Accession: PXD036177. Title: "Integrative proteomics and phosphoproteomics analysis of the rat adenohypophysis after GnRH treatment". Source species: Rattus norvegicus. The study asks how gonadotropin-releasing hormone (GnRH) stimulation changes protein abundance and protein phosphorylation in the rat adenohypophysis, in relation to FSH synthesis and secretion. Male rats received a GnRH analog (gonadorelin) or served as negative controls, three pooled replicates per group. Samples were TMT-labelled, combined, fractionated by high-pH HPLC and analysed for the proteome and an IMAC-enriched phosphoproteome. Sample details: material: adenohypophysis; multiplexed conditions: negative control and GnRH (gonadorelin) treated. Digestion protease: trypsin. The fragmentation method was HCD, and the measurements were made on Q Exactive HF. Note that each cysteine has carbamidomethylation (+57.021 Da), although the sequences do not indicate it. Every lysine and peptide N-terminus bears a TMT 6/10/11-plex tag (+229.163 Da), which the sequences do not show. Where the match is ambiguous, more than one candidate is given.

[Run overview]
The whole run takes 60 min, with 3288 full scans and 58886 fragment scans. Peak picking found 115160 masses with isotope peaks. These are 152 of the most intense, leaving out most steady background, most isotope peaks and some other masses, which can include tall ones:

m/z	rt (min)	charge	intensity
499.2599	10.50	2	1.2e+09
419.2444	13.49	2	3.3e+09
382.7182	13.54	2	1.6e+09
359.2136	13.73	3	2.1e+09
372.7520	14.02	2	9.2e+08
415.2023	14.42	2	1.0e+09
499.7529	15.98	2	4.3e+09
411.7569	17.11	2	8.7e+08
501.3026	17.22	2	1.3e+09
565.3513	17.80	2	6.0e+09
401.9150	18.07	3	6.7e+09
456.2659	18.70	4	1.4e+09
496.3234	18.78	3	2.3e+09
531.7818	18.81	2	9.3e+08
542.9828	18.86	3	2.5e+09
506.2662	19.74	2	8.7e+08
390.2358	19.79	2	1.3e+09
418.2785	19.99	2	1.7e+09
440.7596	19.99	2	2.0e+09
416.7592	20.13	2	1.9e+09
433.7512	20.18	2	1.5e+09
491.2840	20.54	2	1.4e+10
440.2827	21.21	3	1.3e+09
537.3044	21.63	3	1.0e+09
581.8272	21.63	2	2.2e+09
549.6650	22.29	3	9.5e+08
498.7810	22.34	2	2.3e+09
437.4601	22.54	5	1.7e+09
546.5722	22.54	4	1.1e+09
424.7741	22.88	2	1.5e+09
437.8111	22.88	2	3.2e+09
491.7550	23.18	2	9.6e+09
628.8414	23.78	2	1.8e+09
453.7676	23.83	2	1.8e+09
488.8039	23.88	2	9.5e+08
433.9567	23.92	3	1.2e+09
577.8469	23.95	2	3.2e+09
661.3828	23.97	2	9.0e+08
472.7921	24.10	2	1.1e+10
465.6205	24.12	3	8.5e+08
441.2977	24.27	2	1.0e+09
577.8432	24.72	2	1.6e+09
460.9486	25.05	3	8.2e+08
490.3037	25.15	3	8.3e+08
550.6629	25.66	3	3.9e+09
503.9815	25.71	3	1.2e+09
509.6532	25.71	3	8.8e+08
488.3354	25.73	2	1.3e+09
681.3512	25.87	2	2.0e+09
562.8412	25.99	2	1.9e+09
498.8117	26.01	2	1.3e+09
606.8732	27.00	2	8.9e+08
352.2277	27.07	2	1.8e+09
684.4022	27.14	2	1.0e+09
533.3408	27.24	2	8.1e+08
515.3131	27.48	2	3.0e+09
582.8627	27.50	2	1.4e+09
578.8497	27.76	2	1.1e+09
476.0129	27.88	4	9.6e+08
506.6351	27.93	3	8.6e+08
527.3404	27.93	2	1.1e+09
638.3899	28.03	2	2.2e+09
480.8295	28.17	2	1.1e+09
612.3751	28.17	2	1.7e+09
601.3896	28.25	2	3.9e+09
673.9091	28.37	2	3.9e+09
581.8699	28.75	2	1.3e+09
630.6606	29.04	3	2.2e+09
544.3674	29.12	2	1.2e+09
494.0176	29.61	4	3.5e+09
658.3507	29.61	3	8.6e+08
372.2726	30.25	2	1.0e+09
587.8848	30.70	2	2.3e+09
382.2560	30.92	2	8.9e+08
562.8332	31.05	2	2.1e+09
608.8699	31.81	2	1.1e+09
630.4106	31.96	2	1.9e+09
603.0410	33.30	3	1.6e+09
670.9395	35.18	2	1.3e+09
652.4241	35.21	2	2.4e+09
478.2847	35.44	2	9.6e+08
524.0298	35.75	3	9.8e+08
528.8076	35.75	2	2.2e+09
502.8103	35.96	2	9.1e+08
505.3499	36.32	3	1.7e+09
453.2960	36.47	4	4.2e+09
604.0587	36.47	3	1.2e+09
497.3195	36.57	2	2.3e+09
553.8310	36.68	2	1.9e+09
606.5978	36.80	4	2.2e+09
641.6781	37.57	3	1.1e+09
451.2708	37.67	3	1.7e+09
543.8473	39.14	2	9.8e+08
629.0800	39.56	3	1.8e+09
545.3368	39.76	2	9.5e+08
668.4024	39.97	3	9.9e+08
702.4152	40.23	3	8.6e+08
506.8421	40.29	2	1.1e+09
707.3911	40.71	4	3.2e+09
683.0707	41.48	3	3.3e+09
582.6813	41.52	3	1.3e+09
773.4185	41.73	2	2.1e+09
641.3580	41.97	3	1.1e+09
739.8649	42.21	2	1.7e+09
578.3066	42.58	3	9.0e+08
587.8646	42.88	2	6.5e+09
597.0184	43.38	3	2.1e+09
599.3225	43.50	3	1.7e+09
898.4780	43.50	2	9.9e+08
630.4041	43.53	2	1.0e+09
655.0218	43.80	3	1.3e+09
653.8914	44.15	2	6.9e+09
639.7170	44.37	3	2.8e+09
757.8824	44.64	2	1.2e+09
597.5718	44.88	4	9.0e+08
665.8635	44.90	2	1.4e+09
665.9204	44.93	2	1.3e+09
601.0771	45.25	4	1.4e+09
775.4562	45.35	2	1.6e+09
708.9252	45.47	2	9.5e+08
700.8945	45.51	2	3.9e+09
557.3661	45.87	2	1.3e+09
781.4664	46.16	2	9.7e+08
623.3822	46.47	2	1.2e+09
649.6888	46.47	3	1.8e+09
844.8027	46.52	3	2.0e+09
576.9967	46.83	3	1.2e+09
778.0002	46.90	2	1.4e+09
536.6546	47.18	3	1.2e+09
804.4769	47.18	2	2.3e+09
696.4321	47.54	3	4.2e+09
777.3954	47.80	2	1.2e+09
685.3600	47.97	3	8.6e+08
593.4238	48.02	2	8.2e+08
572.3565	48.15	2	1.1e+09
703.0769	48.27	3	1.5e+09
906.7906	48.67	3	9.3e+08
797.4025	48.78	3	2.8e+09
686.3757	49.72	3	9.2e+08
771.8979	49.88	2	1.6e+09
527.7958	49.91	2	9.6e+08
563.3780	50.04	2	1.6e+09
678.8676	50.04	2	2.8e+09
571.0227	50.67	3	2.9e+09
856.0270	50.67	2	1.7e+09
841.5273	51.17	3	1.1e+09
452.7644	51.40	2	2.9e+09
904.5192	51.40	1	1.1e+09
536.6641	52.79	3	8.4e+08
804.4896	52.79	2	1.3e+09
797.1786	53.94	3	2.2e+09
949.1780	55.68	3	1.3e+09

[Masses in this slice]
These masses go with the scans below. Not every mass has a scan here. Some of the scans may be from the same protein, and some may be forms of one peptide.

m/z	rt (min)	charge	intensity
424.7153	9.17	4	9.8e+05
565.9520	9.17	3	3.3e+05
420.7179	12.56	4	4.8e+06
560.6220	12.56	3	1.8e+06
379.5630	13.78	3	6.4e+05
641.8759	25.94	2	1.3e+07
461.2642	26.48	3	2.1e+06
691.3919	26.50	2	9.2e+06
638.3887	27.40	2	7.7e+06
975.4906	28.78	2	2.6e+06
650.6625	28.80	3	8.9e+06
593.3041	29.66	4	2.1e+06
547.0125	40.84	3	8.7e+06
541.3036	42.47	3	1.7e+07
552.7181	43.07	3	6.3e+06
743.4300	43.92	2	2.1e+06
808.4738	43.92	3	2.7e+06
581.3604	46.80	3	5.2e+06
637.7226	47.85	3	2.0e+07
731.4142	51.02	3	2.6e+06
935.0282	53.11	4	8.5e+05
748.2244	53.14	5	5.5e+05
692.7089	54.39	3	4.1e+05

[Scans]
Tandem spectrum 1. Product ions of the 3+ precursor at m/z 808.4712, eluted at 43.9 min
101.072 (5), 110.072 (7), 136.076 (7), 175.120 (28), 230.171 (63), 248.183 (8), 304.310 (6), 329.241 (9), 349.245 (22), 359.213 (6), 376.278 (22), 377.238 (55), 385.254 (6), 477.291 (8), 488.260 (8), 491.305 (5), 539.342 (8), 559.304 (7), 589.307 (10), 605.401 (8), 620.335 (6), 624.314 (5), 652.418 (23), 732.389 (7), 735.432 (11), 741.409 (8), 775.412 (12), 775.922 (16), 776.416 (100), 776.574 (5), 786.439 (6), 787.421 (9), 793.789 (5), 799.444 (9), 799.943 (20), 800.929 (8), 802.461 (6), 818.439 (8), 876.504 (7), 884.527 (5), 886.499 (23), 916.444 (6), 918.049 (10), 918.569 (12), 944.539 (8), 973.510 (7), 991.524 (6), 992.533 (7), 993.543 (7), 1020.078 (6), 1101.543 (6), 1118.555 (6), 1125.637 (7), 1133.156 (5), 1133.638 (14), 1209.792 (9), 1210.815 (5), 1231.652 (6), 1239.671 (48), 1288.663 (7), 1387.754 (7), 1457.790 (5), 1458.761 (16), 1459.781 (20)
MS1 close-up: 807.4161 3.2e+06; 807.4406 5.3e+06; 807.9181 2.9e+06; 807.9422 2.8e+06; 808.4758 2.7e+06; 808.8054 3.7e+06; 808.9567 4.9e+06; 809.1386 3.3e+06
Labelled peaks: y(1) 175.120 | y(3) 385.254 | y(6) 652.418 | y(9) 1209.792 | y(9)++ 605.401 | y(16)++ 918.049 | b(1) 359.213 | b(2) 488.260 | b(3) 589.307 | b(6) 916.444 | b(9) 1101.543 | b(13)++ 886.499 | b(16)++ 1020.078 | prec-H2O+++ 802.461 | intact tag 230.171
Rank 1: EETPTEGGALSLKPGLPIR 0.99

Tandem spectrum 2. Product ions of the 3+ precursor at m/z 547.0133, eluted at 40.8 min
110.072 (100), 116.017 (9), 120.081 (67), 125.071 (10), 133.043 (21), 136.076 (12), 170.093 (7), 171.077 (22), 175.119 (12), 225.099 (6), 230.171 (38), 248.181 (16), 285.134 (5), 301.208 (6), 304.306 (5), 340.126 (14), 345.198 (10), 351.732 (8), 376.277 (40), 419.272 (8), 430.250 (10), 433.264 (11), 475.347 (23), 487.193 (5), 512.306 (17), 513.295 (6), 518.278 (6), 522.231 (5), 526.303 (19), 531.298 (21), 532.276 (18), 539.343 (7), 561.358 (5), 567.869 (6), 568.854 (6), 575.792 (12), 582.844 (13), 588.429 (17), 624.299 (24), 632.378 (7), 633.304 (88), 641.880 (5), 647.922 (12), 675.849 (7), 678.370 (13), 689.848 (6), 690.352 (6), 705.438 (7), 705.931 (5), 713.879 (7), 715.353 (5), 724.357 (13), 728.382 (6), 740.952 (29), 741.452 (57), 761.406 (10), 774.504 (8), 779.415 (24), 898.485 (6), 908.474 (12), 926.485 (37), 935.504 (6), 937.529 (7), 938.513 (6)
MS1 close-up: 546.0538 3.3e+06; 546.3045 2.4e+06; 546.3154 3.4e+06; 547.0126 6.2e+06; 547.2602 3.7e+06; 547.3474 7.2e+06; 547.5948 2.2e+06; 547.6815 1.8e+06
Labelled peaks: y(1) 376.277 | y(2) 475.347 | y(3) 588.429 | y(4) 774.504 | y(6)++ 647.922 | b(1) 345.198 | b(2)++ 351.732 | b(3)++ 433.264 | b(4)++ 526.303 | b(5)++ 582.844 | b(6)++ 632.378 | imm(Y) 136.076 | intact tag 230.171
Rank 1: DKYWLVK 0.99

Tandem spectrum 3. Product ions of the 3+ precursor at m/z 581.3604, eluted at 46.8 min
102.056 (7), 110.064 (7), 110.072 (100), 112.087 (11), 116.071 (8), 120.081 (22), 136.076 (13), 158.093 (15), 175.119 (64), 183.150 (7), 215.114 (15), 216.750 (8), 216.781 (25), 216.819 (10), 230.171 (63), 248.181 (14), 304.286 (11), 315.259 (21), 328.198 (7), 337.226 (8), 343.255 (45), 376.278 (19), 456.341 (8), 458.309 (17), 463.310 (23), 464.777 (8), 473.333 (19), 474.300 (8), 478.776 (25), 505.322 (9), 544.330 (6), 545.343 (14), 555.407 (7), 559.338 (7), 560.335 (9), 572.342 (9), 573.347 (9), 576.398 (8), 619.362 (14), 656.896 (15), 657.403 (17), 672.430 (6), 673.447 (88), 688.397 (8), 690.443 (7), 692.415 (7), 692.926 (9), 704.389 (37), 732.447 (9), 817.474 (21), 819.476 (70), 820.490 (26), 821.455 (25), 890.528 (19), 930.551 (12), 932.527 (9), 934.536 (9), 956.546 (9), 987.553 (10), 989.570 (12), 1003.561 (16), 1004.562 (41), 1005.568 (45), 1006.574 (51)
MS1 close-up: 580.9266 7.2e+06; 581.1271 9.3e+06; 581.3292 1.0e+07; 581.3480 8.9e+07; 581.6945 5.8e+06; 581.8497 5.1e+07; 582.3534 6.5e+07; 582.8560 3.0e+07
Labelled peaks: y(1) 376.278 | y(2) 463.310 | y(3) 576.398 | y(4) 673.447 | y(4)++ 337.226 | b(1) 343.255 | b(2) 456.341 | b(4) 690.443 | b(6) 956.546 | b(6)++ 478.776 | b(4)-H2O 672.430 | a(1) 315.259 | imm(E) 102.056 | imm(H) 110.072 | imm(F) 120.081 | intact tag 230.171
Rank 1: IIFSEHLPLSK 0.99
Probable second peptide in the scan: LMTEILGR, charge 2, m/z 581.35; its peaks: y(1) 175.119 | y(4) 458.309 | b(2) 474.300 | b(4) 704.389 | b(5) 817.474 | b(6) 930.551

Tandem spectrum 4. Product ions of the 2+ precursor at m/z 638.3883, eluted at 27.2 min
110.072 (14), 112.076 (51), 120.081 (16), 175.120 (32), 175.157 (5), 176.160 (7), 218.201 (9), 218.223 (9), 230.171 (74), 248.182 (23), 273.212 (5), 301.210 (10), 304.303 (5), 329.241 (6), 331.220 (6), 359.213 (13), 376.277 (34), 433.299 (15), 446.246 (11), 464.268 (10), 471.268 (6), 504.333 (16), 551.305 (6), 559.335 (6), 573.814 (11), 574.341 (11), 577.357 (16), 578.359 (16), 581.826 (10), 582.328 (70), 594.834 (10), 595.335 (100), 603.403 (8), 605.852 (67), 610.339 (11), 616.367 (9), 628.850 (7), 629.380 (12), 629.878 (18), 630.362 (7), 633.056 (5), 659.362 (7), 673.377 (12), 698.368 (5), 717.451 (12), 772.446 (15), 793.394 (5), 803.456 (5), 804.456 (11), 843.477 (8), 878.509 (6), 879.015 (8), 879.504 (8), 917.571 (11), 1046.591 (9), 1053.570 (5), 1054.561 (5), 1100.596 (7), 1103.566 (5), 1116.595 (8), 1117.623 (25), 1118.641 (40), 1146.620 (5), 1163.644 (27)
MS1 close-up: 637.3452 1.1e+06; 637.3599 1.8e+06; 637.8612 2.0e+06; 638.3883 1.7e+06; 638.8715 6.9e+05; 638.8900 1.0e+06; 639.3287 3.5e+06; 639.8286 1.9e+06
Labelled peaks: y(1) 376.277 | y(2) 433.299 | y(3) 504.333 | y(4) 603.403 | y(5) 717.451 | y(7) 917.571 | b(1) 359.213 | b(2) 446.246 | b(3) 559.335 | b(4) 673.377 | b(5) 772.446 | b(6) 843.477 | a(1) 331.220 | prec-H2O++ 629.380 | prec-NH3++ 629.878 | intact tag 230.171
Rank 1: ESLNVAGK 0.99

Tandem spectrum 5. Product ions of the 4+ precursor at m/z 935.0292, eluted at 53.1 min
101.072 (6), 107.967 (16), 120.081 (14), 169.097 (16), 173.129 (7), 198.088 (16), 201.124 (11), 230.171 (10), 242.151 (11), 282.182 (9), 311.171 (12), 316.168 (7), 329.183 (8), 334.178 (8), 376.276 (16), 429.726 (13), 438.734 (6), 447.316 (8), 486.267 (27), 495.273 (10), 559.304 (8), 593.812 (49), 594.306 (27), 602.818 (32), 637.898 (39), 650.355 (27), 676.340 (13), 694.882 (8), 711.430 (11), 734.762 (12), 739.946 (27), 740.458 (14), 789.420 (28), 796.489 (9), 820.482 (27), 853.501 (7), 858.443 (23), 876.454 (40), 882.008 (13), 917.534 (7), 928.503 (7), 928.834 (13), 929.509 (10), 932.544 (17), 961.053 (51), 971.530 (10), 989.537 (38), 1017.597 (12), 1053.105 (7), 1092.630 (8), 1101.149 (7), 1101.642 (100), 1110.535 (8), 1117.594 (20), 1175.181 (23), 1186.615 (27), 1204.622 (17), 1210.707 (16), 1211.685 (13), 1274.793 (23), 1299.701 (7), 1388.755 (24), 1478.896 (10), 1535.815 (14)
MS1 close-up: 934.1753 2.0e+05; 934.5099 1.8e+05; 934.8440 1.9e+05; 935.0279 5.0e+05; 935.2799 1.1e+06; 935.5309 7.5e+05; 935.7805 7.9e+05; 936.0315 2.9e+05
Labelled peaks: y(1) 376.276 | y(2) 447.316 | y(5) 820.482 | y(7) 1274.793 | y(7)++ 637.898 | y(8)++ 711.430 | y(9) 1478.896 | y(9)++ 739.946 | y(10)++ 796.489 | y(11)++ 853.501 | y(12)++ 882.008 | y(13)++ 932.544 | y(14)++ 961.053 | y(15)++ 1017.597 | y(16)++ 1053.105 | y(17)++ 1101.642 | y(17)+++ 734.762 | y(18)++ 1175.181 | y(19)++ 1210.707 | b(4) 676.340 | b(5) 789.420 | b(6) 876.454 | b(7) 989.537 | b(8) 1117.594 | b(9) 1204.622 | b(11) 1388.755 | b(12) 1535.815 | y(17)-H2O++ 1092.630 | b(6)-H2O 858.443 | b(7)-H2O 971.530 | b(9)-H2O 1186.615 | b(10)-H2O 1299.701 | int(PA) 169.097 | int(LS-CO) 173.129 | int(LS) 201.124 | int(LQ) 242.151 | int(PAI) 282.182 | int(SLQ-H2O) 311.171 | int(AFP) 316.168 | int(SLQ) 329.183 | imm(Q) 101.072 | imm(F) 120.081 | intact tag 230.171
Rank 1: TTEDLSLQSIAFPAIGTGNLGFPKPEFAK 0.99

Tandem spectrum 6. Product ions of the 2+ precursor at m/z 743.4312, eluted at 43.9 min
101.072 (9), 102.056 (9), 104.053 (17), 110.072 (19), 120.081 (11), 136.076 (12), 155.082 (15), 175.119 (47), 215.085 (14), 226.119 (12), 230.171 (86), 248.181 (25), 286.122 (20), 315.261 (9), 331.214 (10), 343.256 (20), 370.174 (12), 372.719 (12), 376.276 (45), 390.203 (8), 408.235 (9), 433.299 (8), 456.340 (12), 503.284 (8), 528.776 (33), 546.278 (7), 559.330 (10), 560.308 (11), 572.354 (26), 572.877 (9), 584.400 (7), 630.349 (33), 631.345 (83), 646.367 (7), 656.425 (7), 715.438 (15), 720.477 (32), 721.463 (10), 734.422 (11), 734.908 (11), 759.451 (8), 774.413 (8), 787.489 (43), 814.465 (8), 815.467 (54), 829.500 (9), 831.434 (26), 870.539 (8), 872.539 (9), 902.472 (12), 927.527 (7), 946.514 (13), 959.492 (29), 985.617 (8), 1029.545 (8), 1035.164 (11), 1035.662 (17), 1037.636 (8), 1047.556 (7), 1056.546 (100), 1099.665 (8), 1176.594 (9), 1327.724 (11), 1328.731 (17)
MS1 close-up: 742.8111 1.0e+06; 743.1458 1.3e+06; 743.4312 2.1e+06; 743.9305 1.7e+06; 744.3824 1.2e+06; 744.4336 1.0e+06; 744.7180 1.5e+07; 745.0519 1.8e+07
Labelled peaks: y(1) 175.119 | y(8) 927.527 | b(3) 559.330 | b(4) 646.367 | b(5) 759.451 | b(6) 872.539 | b(7) 985.617 | b(8) 1099.665 | y(3)-NH3 370.174 | a(1) 331.214 | prec-H2O++ 734.422 | prec-NH3++ 734.908 | imm(E) 102.056 | intact tag 230.171
Rank 1: ETVSILLNPDR 0.85

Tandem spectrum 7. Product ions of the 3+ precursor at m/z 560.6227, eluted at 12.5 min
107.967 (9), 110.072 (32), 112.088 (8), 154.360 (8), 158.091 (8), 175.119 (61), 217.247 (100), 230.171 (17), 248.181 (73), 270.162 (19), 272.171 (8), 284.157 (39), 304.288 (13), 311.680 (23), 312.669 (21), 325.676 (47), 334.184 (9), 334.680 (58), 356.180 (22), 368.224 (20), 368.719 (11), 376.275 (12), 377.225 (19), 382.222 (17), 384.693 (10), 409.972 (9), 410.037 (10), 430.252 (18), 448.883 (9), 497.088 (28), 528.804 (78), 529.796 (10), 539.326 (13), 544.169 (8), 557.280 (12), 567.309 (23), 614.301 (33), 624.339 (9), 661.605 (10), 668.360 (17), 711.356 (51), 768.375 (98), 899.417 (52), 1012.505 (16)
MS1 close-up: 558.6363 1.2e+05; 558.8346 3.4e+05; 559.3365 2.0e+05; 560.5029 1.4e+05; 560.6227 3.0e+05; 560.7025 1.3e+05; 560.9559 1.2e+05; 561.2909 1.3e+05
Labelled peaks: y(1) 175.119 | y(5) 557.280 | y(6) 614.301 | y(7) 711.356 | y(7)++ 356.180 | y(8) 768.375 | y(8)++ 384.693 | y(9) 899.417 | y(10) 1012.505 | b(2) 430.252 | b(3) 567.309 | b(3)++ 284.157 | b(4) 668.360 | b(4)++ 334.680 | y(1)-NH3 158.091 | b(4)-H2O++ 325.676 | b(5)-H2O++ 382.222 | imm(H) 110.072 | imm(R-NH3) 112.088 | intact tag 230.171
Rank 1: AEHTLMGPGGSTHR 0.99

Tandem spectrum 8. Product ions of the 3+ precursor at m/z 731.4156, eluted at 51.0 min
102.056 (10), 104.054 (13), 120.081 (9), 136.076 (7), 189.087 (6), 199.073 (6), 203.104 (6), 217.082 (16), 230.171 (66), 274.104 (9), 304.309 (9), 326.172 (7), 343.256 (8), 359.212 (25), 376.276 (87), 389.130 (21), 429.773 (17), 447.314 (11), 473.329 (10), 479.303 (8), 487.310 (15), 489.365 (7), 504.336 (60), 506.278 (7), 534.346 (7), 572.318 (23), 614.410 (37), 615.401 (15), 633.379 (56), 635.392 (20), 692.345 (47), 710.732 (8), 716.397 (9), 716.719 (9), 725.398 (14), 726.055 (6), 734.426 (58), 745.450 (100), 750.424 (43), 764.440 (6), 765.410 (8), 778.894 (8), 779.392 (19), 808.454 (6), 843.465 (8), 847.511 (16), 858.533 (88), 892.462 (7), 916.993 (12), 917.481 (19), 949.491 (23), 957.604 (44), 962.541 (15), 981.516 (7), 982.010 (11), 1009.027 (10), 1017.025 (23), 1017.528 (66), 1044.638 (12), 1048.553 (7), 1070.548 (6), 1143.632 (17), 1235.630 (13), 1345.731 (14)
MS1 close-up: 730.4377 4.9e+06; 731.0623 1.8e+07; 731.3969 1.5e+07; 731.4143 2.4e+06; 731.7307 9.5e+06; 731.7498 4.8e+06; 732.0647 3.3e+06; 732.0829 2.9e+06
Labelled peaks: y(1) 376.276 | y(2) 504.336 | y(3) 633.379 | y(4) 734.426 | y(5) 847.511 | y(6) 962.541 | y(9) 1235.630 | b(1) 343.256 | b(4) 614.410 | b(5) 745.450 | b(6) 858.533 | b(7) 957.604 | b(8) 1044.638 | b(11) 1345.731 | y(2)-NH3 487.310 | int(SE-CO) 189.087 | int(SE-H2O) 199.073 | int(SE) 217.082 | int(SEG) 274.104 | int(SEGD) 389.130 | imm(E) 102.056 | imm(M) 104.054 | intact tag 230.171
Rank 1: LLSAMLVSEGDLTEQK 0.99

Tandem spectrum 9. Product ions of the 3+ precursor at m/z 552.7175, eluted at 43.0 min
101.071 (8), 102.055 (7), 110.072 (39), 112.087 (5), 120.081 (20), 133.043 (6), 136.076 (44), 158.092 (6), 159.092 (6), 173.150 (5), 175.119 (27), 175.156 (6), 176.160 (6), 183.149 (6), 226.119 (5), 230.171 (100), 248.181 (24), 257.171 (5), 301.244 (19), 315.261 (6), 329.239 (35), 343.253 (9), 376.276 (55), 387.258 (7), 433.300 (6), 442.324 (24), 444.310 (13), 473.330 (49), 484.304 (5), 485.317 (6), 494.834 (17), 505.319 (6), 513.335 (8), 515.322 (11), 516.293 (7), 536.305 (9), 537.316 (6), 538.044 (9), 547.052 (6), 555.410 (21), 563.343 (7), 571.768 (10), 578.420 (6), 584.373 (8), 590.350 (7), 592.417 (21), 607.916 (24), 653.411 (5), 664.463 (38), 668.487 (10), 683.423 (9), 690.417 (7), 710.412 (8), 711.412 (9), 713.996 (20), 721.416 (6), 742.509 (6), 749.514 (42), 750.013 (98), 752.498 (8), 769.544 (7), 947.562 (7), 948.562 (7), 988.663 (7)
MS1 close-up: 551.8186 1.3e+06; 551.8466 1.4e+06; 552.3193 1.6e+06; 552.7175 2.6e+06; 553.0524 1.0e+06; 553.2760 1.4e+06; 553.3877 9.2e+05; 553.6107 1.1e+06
Labelled peaks: y(1) 376.276 | y(2) 473.330 | y(4)++ 444.310 | y(5) 988.663 | y(5)++ 494.834 | y(7)++ 607.916 | y(8)++ 664.463 | b(1) 329.239 | b(2) 442.324 | b(3) 555.410 | b(4) 668.487 | b(5) 769.544 | b(7)++ 592.417 | a(1) 301.244 | prec-NH3+++ 547.052 | intact tag 230.171
Rank 1: VLLLTGKPK 0.99

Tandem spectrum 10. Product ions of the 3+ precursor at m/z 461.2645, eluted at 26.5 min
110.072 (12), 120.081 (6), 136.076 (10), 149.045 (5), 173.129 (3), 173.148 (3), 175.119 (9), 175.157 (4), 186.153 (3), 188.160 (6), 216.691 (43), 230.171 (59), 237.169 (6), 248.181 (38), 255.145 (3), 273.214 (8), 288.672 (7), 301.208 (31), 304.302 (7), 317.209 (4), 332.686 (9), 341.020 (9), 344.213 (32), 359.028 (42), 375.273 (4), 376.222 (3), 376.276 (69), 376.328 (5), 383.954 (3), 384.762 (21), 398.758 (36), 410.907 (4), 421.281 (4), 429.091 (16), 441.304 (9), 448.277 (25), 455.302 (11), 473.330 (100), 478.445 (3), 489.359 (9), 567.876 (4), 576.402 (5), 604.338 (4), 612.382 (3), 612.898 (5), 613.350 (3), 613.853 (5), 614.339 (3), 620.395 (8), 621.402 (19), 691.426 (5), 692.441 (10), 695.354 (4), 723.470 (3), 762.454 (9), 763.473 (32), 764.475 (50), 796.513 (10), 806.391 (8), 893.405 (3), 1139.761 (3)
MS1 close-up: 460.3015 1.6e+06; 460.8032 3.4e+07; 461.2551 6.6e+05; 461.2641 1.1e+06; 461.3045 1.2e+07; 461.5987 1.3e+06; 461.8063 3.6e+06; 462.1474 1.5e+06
Labelled peaks: y(1) 376.276 | y(2) 489.359 | y(3) 576.402 | y(4) 691.426 | b(1) 344.213 | b(3) 604.338 | b(5) 806.391 | b(6) 893.405 | imm(Y) 136.076 | intact tag 230.171
Rank 1: NPYSDSIK 0.99

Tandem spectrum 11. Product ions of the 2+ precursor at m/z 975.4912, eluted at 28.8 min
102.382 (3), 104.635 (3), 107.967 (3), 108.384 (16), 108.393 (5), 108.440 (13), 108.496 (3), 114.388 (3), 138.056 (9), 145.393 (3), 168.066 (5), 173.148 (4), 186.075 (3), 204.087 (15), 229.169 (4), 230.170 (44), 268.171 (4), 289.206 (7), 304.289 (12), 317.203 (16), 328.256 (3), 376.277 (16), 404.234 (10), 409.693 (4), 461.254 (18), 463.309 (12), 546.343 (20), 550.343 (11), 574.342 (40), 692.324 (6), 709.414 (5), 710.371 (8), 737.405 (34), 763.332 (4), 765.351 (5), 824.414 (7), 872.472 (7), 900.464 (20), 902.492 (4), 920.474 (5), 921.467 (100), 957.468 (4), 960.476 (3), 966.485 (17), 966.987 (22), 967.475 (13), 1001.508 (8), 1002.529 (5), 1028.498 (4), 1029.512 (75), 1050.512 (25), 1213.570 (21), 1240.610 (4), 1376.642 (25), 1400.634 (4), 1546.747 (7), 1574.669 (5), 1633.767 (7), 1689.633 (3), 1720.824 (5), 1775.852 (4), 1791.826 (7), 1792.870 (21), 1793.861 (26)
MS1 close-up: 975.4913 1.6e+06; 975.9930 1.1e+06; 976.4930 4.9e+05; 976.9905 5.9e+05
Labelled peaks: y(1) 376.277 | y(2) 463.309 | y(3) 550.343 | y(4) 710.371 | y(5) 824.414 | y(6) 921.467 | y(7) 1050.512 | y(8) 1213.570 | y(9) 1376.642 | y(11) 1546.747 | y(12) 1633.767 | b(1) 317.203 | b(2) 404.234 | b(3) 461.254 | b(4) 574.342 | b(5) 737.405 | b(6) 900.464 | b(7) 1029.512 | b(9) 1240.610 | b(10) 1400.634 | a(1) 289.206 | a(4) 546.343 | a(5) 709.414 | a(6) 872.472 | prec-H2O++ 966.485 | prec-NH3++ 966.987 | intact tag 230.170
Rank 1: SSGIYYEPNCSSK 0.99

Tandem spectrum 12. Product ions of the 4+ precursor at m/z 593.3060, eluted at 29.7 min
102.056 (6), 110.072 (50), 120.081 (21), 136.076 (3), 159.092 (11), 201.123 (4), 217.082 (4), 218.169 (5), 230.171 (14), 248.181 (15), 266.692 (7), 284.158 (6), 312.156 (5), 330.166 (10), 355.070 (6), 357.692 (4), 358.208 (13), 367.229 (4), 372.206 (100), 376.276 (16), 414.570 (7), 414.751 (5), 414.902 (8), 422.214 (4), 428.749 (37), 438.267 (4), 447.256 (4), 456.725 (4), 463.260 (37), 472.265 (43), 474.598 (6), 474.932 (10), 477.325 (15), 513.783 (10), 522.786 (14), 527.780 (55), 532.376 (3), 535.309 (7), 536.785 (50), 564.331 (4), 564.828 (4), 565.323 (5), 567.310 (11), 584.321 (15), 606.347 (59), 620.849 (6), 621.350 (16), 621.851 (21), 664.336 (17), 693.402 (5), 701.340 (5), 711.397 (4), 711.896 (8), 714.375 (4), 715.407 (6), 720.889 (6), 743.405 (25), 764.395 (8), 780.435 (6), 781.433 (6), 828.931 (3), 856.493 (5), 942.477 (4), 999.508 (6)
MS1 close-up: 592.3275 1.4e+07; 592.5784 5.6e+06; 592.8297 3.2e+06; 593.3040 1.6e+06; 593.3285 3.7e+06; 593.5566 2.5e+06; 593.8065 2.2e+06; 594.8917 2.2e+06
Labelled peaks: y(2) 532.376 | y(2)++ 266.692 | y(8)++ 584.321 | y(9)++ 664.336 | y(11)++ 764.395 | b(1) 367.229 | b(2) 438.267 | b(3) 567.310 | b(3)++ 284.158 | b(4) 714.375 | b(4)++ 357.692 | b(5)++ 422.214 | b(6)-H2O++ 456.725 | imm(E) 102.056 | imm(H) 110.072 | imm(F) 120.081 | imm(Y) 136.076 | intact tag 230.171
Rank 1: HAEFESLCAQYSADKR 0.99

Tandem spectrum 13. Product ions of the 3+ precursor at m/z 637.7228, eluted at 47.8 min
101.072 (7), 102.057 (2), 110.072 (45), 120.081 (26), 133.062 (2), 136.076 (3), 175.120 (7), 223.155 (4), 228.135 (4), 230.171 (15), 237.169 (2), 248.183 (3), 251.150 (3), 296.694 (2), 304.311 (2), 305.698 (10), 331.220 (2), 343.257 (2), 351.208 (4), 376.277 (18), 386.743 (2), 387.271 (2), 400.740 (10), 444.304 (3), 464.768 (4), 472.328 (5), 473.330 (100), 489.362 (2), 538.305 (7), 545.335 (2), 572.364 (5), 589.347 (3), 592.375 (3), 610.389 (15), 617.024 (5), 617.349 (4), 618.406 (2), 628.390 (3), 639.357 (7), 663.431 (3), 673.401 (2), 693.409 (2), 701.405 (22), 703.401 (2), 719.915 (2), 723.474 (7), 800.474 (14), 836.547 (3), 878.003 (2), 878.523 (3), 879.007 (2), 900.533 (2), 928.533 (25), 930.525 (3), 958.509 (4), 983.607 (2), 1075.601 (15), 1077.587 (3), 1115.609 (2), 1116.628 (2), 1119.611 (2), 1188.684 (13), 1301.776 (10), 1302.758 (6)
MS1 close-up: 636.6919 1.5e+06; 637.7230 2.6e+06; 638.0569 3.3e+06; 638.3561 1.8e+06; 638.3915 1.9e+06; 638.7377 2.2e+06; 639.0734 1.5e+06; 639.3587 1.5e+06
Labelled peaks: y(1) 376.277 | y(2) 473.330 | y(2)++ 237.169 | y(3) 610.389 | y(3)++ 305.698 | y(4) 723.474 | b(1) 331.220 | b(2) 444.304 | b(3) 572.364 | b(4) 701.405 | b(5) 800.474 | b(6) 928.533 | b(7) 1075.601 | b(8) 1188.684 | b(9) 1301.776 | b(10)++ 719.915 | y(3)-H2O 592.375 | a(6) 900.533 | int(LH-CO) 223.155 | int(VQ) 228.135 | int(LH) 251.150 | imm(Q) 101.072 | imm(E) 102.057 | imm(H) 110.072 | imm(F) 120.081 | intact tag 230.171
Rank 1: TLQEVQFLLHPK 0.99

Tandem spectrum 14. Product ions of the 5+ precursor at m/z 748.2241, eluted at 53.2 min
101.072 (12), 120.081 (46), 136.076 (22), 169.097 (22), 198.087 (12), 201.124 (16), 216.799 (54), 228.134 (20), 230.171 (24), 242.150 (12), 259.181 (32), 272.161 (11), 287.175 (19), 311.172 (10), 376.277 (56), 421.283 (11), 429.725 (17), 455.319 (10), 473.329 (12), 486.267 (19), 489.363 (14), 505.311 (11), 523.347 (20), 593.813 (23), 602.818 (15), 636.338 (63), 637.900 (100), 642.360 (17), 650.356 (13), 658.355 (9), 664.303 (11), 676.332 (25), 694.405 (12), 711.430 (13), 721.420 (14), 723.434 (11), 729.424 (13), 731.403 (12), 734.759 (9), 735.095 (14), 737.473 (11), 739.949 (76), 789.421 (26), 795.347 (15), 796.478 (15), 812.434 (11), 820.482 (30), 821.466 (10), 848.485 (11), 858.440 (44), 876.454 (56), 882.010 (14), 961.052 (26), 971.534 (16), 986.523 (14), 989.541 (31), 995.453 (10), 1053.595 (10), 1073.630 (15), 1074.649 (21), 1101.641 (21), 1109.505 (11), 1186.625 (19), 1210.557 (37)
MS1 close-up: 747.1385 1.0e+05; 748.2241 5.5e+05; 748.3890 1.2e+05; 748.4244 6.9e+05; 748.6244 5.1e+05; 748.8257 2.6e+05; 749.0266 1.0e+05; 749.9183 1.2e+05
The same neutral mass as scan 5, at another charge and at about the same time. Shared peaks include scan 5's y(7)++, y(8)++, y(9)++, y(10)++, y(12)++, y(14)++, y(17)++ and y(17)+++.
Labelled peaks: y(1) 376.277 | y(4) 723.434 | y(5) 820.482 | y(7)++ 637.900 | y(8)++ 711.430 | y(9)++ 739.949 | y(10)++ 796.478 | y(12)++ 882.010 | y(14)++ 961.052 | y(17)++ 1101.641 | y(17)+++ 734.759 | b(4) 676.332 | b(5) 789.421 | b(6) 876.454 | b(7) 989.541 | b(6)-H2O 858.440 | b(7)-H2O 971.534 | b(9)-H2O 1186.625 | int(PA) 169.097 | int(LS) 201.124 | int(NL) 228.134 | int(LQ) 242.150 | int(SIA) 272.161 | int(PK) 455.319 | imm(Q) 101.072 | imm(F) 120.081 | intact tag 230.171 | y(17)+++ iso1 735.095
Rank 1: TTEDLSLQSIAFPAIGTGNLGFPKPEFAK 0.98

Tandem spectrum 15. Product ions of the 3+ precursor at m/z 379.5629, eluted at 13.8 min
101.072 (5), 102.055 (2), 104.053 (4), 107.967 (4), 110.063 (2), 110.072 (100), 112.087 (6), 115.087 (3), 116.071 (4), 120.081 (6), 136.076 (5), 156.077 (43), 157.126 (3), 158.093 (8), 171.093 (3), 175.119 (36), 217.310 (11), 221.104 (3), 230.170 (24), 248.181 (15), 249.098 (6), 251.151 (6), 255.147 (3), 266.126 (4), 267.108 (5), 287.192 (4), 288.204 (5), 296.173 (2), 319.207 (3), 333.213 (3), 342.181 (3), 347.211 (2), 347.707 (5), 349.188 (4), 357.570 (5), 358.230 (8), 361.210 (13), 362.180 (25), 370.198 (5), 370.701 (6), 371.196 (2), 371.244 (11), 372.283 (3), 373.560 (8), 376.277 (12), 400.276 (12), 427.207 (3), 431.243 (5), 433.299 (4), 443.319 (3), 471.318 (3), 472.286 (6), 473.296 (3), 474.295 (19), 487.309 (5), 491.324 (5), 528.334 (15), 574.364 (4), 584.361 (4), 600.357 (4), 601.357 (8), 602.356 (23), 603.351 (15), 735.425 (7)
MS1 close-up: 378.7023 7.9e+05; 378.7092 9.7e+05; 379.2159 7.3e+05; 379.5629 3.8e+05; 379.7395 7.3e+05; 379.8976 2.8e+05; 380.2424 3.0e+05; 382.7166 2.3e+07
Labelled peaks: y(1) 175.119 | y(3) 371.244 | y(4) 472.286 | b(2) 358.230 | b(3) 471.318 | b(4) 528.334 | y(1)-NH3 158.093 | y(5)-H2O++ 296.173 | a(3) 443.319 | prec-H2O+++ 373.560 | imm(H) 110.072 | imm(R-NH3) 112.087 | intact tag 230.170
Rank 1: AGIGHTPVR 0.60

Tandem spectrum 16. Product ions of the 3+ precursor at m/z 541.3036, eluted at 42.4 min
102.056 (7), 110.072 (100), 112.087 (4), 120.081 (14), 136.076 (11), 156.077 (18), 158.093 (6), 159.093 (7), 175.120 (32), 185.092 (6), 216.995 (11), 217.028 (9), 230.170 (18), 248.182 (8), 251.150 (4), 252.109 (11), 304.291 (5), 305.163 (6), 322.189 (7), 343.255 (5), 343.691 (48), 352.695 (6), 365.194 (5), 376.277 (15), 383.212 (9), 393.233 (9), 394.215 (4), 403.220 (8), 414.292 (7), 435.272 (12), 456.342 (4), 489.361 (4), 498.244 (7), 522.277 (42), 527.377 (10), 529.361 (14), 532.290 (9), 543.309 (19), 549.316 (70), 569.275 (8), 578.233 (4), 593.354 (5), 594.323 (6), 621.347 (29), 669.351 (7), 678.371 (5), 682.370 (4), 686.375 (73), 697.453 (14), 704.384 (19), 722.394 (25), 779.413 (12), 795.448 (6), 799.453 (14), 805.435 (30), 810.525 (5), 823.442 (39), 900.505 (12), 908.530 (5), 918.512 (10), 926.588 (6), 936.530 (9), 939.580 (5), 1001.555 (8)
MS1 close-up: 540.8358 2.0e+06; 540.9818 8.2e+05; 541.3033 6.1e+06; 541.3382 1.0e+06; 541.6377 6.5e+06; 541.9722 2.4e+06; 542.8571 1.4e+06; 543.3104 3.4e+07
Labelled peaks: y(1) 175.120 | y(2) 322.189 | y(3) 435.272 | y(4) 549.316 | y(5) 686.375 | y(5)++ 343.691 | y(6) 799.453 | y(7) 900.505 | y(8) 1001.555 | b(1) 393.233 | b(2) 522.277 | b(3) 621.347 | b(4) 722.394 | b(5) 823.442 | b(6) 936.530 | b(8)++ 594.323 | y(1)-NH3 158.093 | y(2)-NH3 305.163 | y(4)-NH3 532.290 | y(5)-NH3 669.351 | b(4)-H2O 704.384 | b(5)-H2O 805.435 | b(6)-H2O 918.512 | a(3) 593.354 | a(5) 795.448 | a(6) 908.530 | int(IH) 251.150 | int(HN) 252.109 | int(IHN) 365.194 | imm(E) 102.056 | imm(H) 110.072 | imm(R-NH3) 112.087 | imm(F) 120.081 | imm(Y) 136.076 | intact tag 230.170
Rank 1: YEVTTIHNLFR 0.99

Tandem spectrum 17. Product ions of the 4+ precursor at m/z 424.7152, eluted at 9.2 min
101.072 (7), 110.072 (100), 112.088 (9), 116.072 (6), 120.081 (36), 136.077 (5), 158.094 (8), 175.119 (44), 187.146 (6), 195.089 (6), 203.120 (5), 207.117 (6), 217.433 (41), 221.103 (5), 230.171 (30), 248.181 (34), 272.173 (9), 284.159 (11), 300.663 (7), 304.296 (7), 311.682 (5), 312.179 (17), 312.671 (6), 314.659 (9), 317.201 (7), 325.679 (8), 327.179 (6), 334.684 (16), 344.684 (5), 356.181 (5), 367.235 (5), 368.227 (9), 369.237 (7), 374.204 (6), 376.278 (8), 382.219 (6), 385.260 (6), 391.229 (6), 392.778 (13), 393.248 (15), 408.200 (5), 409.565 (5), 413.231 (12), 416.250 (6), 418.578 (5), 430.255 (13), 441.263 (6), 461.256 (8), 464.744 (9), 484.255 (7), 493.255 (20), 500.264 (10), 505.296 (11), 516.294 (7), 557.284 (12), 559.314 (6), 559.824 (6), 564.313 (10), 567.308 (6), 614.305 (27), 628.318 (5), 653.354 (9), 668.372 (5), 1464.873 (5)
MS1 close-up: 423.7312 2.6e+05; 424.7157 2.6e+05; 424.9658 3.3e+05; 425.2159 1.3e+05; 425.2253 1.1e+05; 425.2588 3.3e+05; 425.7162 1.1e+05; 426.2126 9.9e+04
Relative to scan 7, this peptide measures about 15.99 Da heavier. The peaks in common include scan 7's b(3), b(3)++, b(4), b(4)++, y(1), y(5), y(6) and y(7)++.
Labelled peaks: y(1) 175.119 | y(2) 312.179 | y(3) 413.231 | y(3)++ 207.117 | y(4) 500.264 | y(5) 557.284 | y(6) 614.305 | y(7)++ 356.181 | b(2) 430.255 | b(3) 567.308 | b(3)++ 284.159 | b(4) 668.372 | b(4)++ 334.684 | b(5)++ 391.229 | b(6)++ 464.744 | b(7)++ 493.255 | y(1)-NH3 158.094 | b(4)-H2O++ 325.679 | b(5)-H2O++ 382.219 | b(7)-H2O++ 484.255 | imm(H) 110.072 | imm(R-NH3) 112.088 | intact tag 230.171
Rank 1: AEHTLM[Oxidation]GPGGSTHR 0.90

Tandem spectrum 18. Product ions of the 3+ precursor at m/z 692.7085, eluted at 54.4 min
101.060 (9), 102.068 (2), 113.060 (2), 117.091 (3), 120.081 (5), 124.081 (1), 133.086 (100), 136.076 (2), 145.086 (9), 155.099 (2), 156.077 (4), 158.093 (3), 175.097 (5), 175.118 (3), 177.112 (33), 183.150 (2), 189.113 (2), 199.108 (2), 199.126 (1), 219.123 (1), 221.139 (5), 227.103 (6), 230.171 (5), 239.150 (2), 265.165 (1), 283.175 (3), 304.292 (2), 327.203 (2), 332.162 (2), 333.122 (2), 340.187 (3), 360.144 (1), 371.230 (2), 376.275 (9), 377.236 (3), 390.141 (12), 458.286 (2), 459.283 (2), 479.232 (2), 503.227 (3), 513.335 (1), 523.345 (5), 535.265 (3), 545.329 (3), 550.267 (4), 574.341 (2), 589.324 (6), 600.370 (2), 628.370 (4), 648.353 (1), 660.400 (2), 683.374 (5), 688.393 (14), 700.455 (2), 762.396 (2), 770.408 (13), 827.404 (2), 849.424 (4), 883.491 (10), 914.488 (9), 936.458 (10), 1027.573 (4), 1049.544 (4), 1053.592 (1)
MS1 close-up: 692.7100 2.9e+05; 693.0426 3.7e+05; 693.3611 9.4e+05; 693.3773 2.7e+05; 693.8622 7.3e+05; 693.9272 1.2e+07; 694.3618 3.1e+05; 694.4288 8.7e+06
Labelled peaks: y(1) 175.118 | y(4) 535.265 | y(5) 648.353 | y(6) 762.396 | y(7) 849.424 | y(8) 936.458 | y(9) 1049.544 | b(2) 458.286 | b(3) 589.324 | b(4) 688.393 | b(6) 914.488 | b(7) 1027.573 | y(1)-NH3 158.093 | a(4) 660.400 | intact tag 230.171
Rank 1: IDMVPELLSSNLCSLR 0.99

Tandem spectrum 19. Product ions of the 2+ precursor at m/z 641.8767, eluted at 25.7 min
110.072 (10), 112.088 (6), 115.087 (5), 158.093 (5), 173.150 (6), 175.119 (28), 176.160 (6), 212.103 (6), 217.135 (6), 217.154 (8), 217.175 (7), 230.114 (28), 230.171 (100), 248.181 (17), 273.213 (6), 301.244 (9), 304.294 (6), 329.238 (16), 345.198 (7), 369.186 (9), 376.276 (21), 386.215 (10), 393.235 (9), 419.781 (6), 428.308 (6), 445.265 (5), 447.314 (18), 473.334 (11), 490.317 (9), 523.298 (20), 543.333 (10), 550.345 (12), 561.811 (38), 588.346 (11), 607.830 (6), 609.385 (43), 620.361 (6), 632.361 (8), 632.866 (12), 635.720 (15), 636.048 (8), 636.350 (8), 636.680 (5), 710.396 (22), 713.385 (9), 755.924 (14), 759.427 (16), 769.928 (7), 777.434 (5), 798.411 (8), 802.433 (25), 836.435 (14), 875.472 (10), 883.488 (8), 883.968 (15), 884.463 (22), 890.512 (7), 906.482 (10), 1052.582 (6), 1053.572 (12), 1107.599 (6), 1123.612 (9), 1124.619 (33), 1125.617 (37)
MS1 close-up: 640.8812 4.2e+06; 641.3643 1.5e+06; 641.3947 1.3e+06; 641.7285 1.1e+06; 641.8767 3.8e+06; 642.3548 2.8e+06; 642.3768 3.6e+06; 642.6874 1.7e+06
Labelled peaks: y(1) 376.276 | y(2) 447.314 | y(5) 777.434 | y(6) 890.512 | b(1) 393.235 | b(3) 620.361 | b(5) 836.435 | y(5)-H2O 759.427 | prec-H2O++ 632.866 | intact tag 230.171
Rank 1: YINTDAK 0.90

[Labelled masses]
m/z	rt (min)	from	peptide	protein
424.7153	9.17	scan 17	AEHTLM[Oxidation]GPGGSTHR	Git1
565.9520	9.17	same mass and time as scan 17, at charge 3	AEHTLM[Oxidation]GPGGSTHR	Git1
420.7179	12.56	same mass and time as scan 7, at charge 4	AEHTLMGPGGSTHR	Git1
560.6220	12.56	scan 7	AEHTLMGPGGSTHR	Git1
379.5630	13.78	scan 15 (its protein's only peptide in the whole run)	AGIGHTPVR (uncertain)	Disks large homolog 5 N-terminal domain-containing protein (A0ABK0M3S1), if the peptide is right (rests on one peptide)
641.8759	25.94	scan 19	YINTDAK	Trpc4ap
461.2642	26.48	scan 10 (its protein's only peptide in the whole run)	NPYSDSIK	Ubr2 (rests on one peptide)
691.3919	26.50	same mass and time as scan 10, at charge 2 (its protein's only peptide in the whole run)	NPYSDSIK	Ubr2 (rests on one peptide)
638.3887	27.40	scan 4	ESLNVAGK	Parp14
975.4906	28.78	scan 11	SSGIYYEPNCSSK	Ctsl
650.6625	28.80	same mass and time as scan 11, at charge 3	SSGIYYEPNCSSK	Ctsl
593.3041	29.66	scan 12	HAEFESLCAQYSADKR	Lrba
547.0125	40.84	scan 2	DKYWLVK	Ctsl
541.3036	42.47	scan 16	YEVTTIHNLFR	Serpind1
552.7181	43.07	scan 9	VLLLTGKPK	Pds5a
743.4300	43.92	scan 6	ETVSILLNPDR	Trpc4ap
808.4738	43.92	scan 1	EETPTEGGALSLKPGLPIR	Lrba
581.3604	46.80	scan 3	IIFSEHLPLSK	Dis3
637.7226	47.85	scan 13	TLQEVQFLLHPK	Parp14
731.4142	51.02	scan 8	LLSAMLVSEGDLTEQK	Pds5a
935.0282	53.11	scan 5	TTEDLSLQSIAFPAIGTGNLGFPKPEFAK	Parp14
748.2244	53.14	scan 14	TTEDLSLQSIAFPAIGTGNLGFPKPEFAK	Parp14
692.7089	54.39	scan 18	IDMVPELLSSNLCSLR	Dis3

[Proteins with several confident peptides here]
- Scans 1 and 12: 2 peptides of Lipopolysaccharide-responsive and beige-like anchor protein (Lrba, A0A0G2JYR4). These scans cover residues 24-42 and 1940-1955 of its 2883 residues.
- Scans 2 and 11: 2 peptides of Procathepsin L (Ctsl, P07154). These scans cover residues 260-272 and 293-299 of its 334 residues.
- Scans 3 and 18: 2 peptides of DIS3 homolog, exosome endoribonuclease and 3'-5' exoribonuclease (Dis3, F7EPZ4). These scans cover residues 294-304 and 605-620 of its 1026 residues.
- Scans 4, 5, 13 and 14: 3 peptides of Poly [ADP-ribose] polymerase (Parp14, F1LZ05). These scans cover residues 424-431, 1106-1134 and 1151-1162 of its 1787 residues.
- Scans 6 and 19: 2 peptides of Transient receptor potential cation channel, subfamily C, member 4 associated protein (Trpc4ap, A6KI52). These scans cover residues 603-609 and 763-773 of its 797 residues.
- Scans 8 and 9: 2 peptides of Sister chromatid cohesion protein PDS5 homolog A (Pds5a, A4L9P7). These scans cover residues 862-877 and 1127-1135 of its 1333 residues.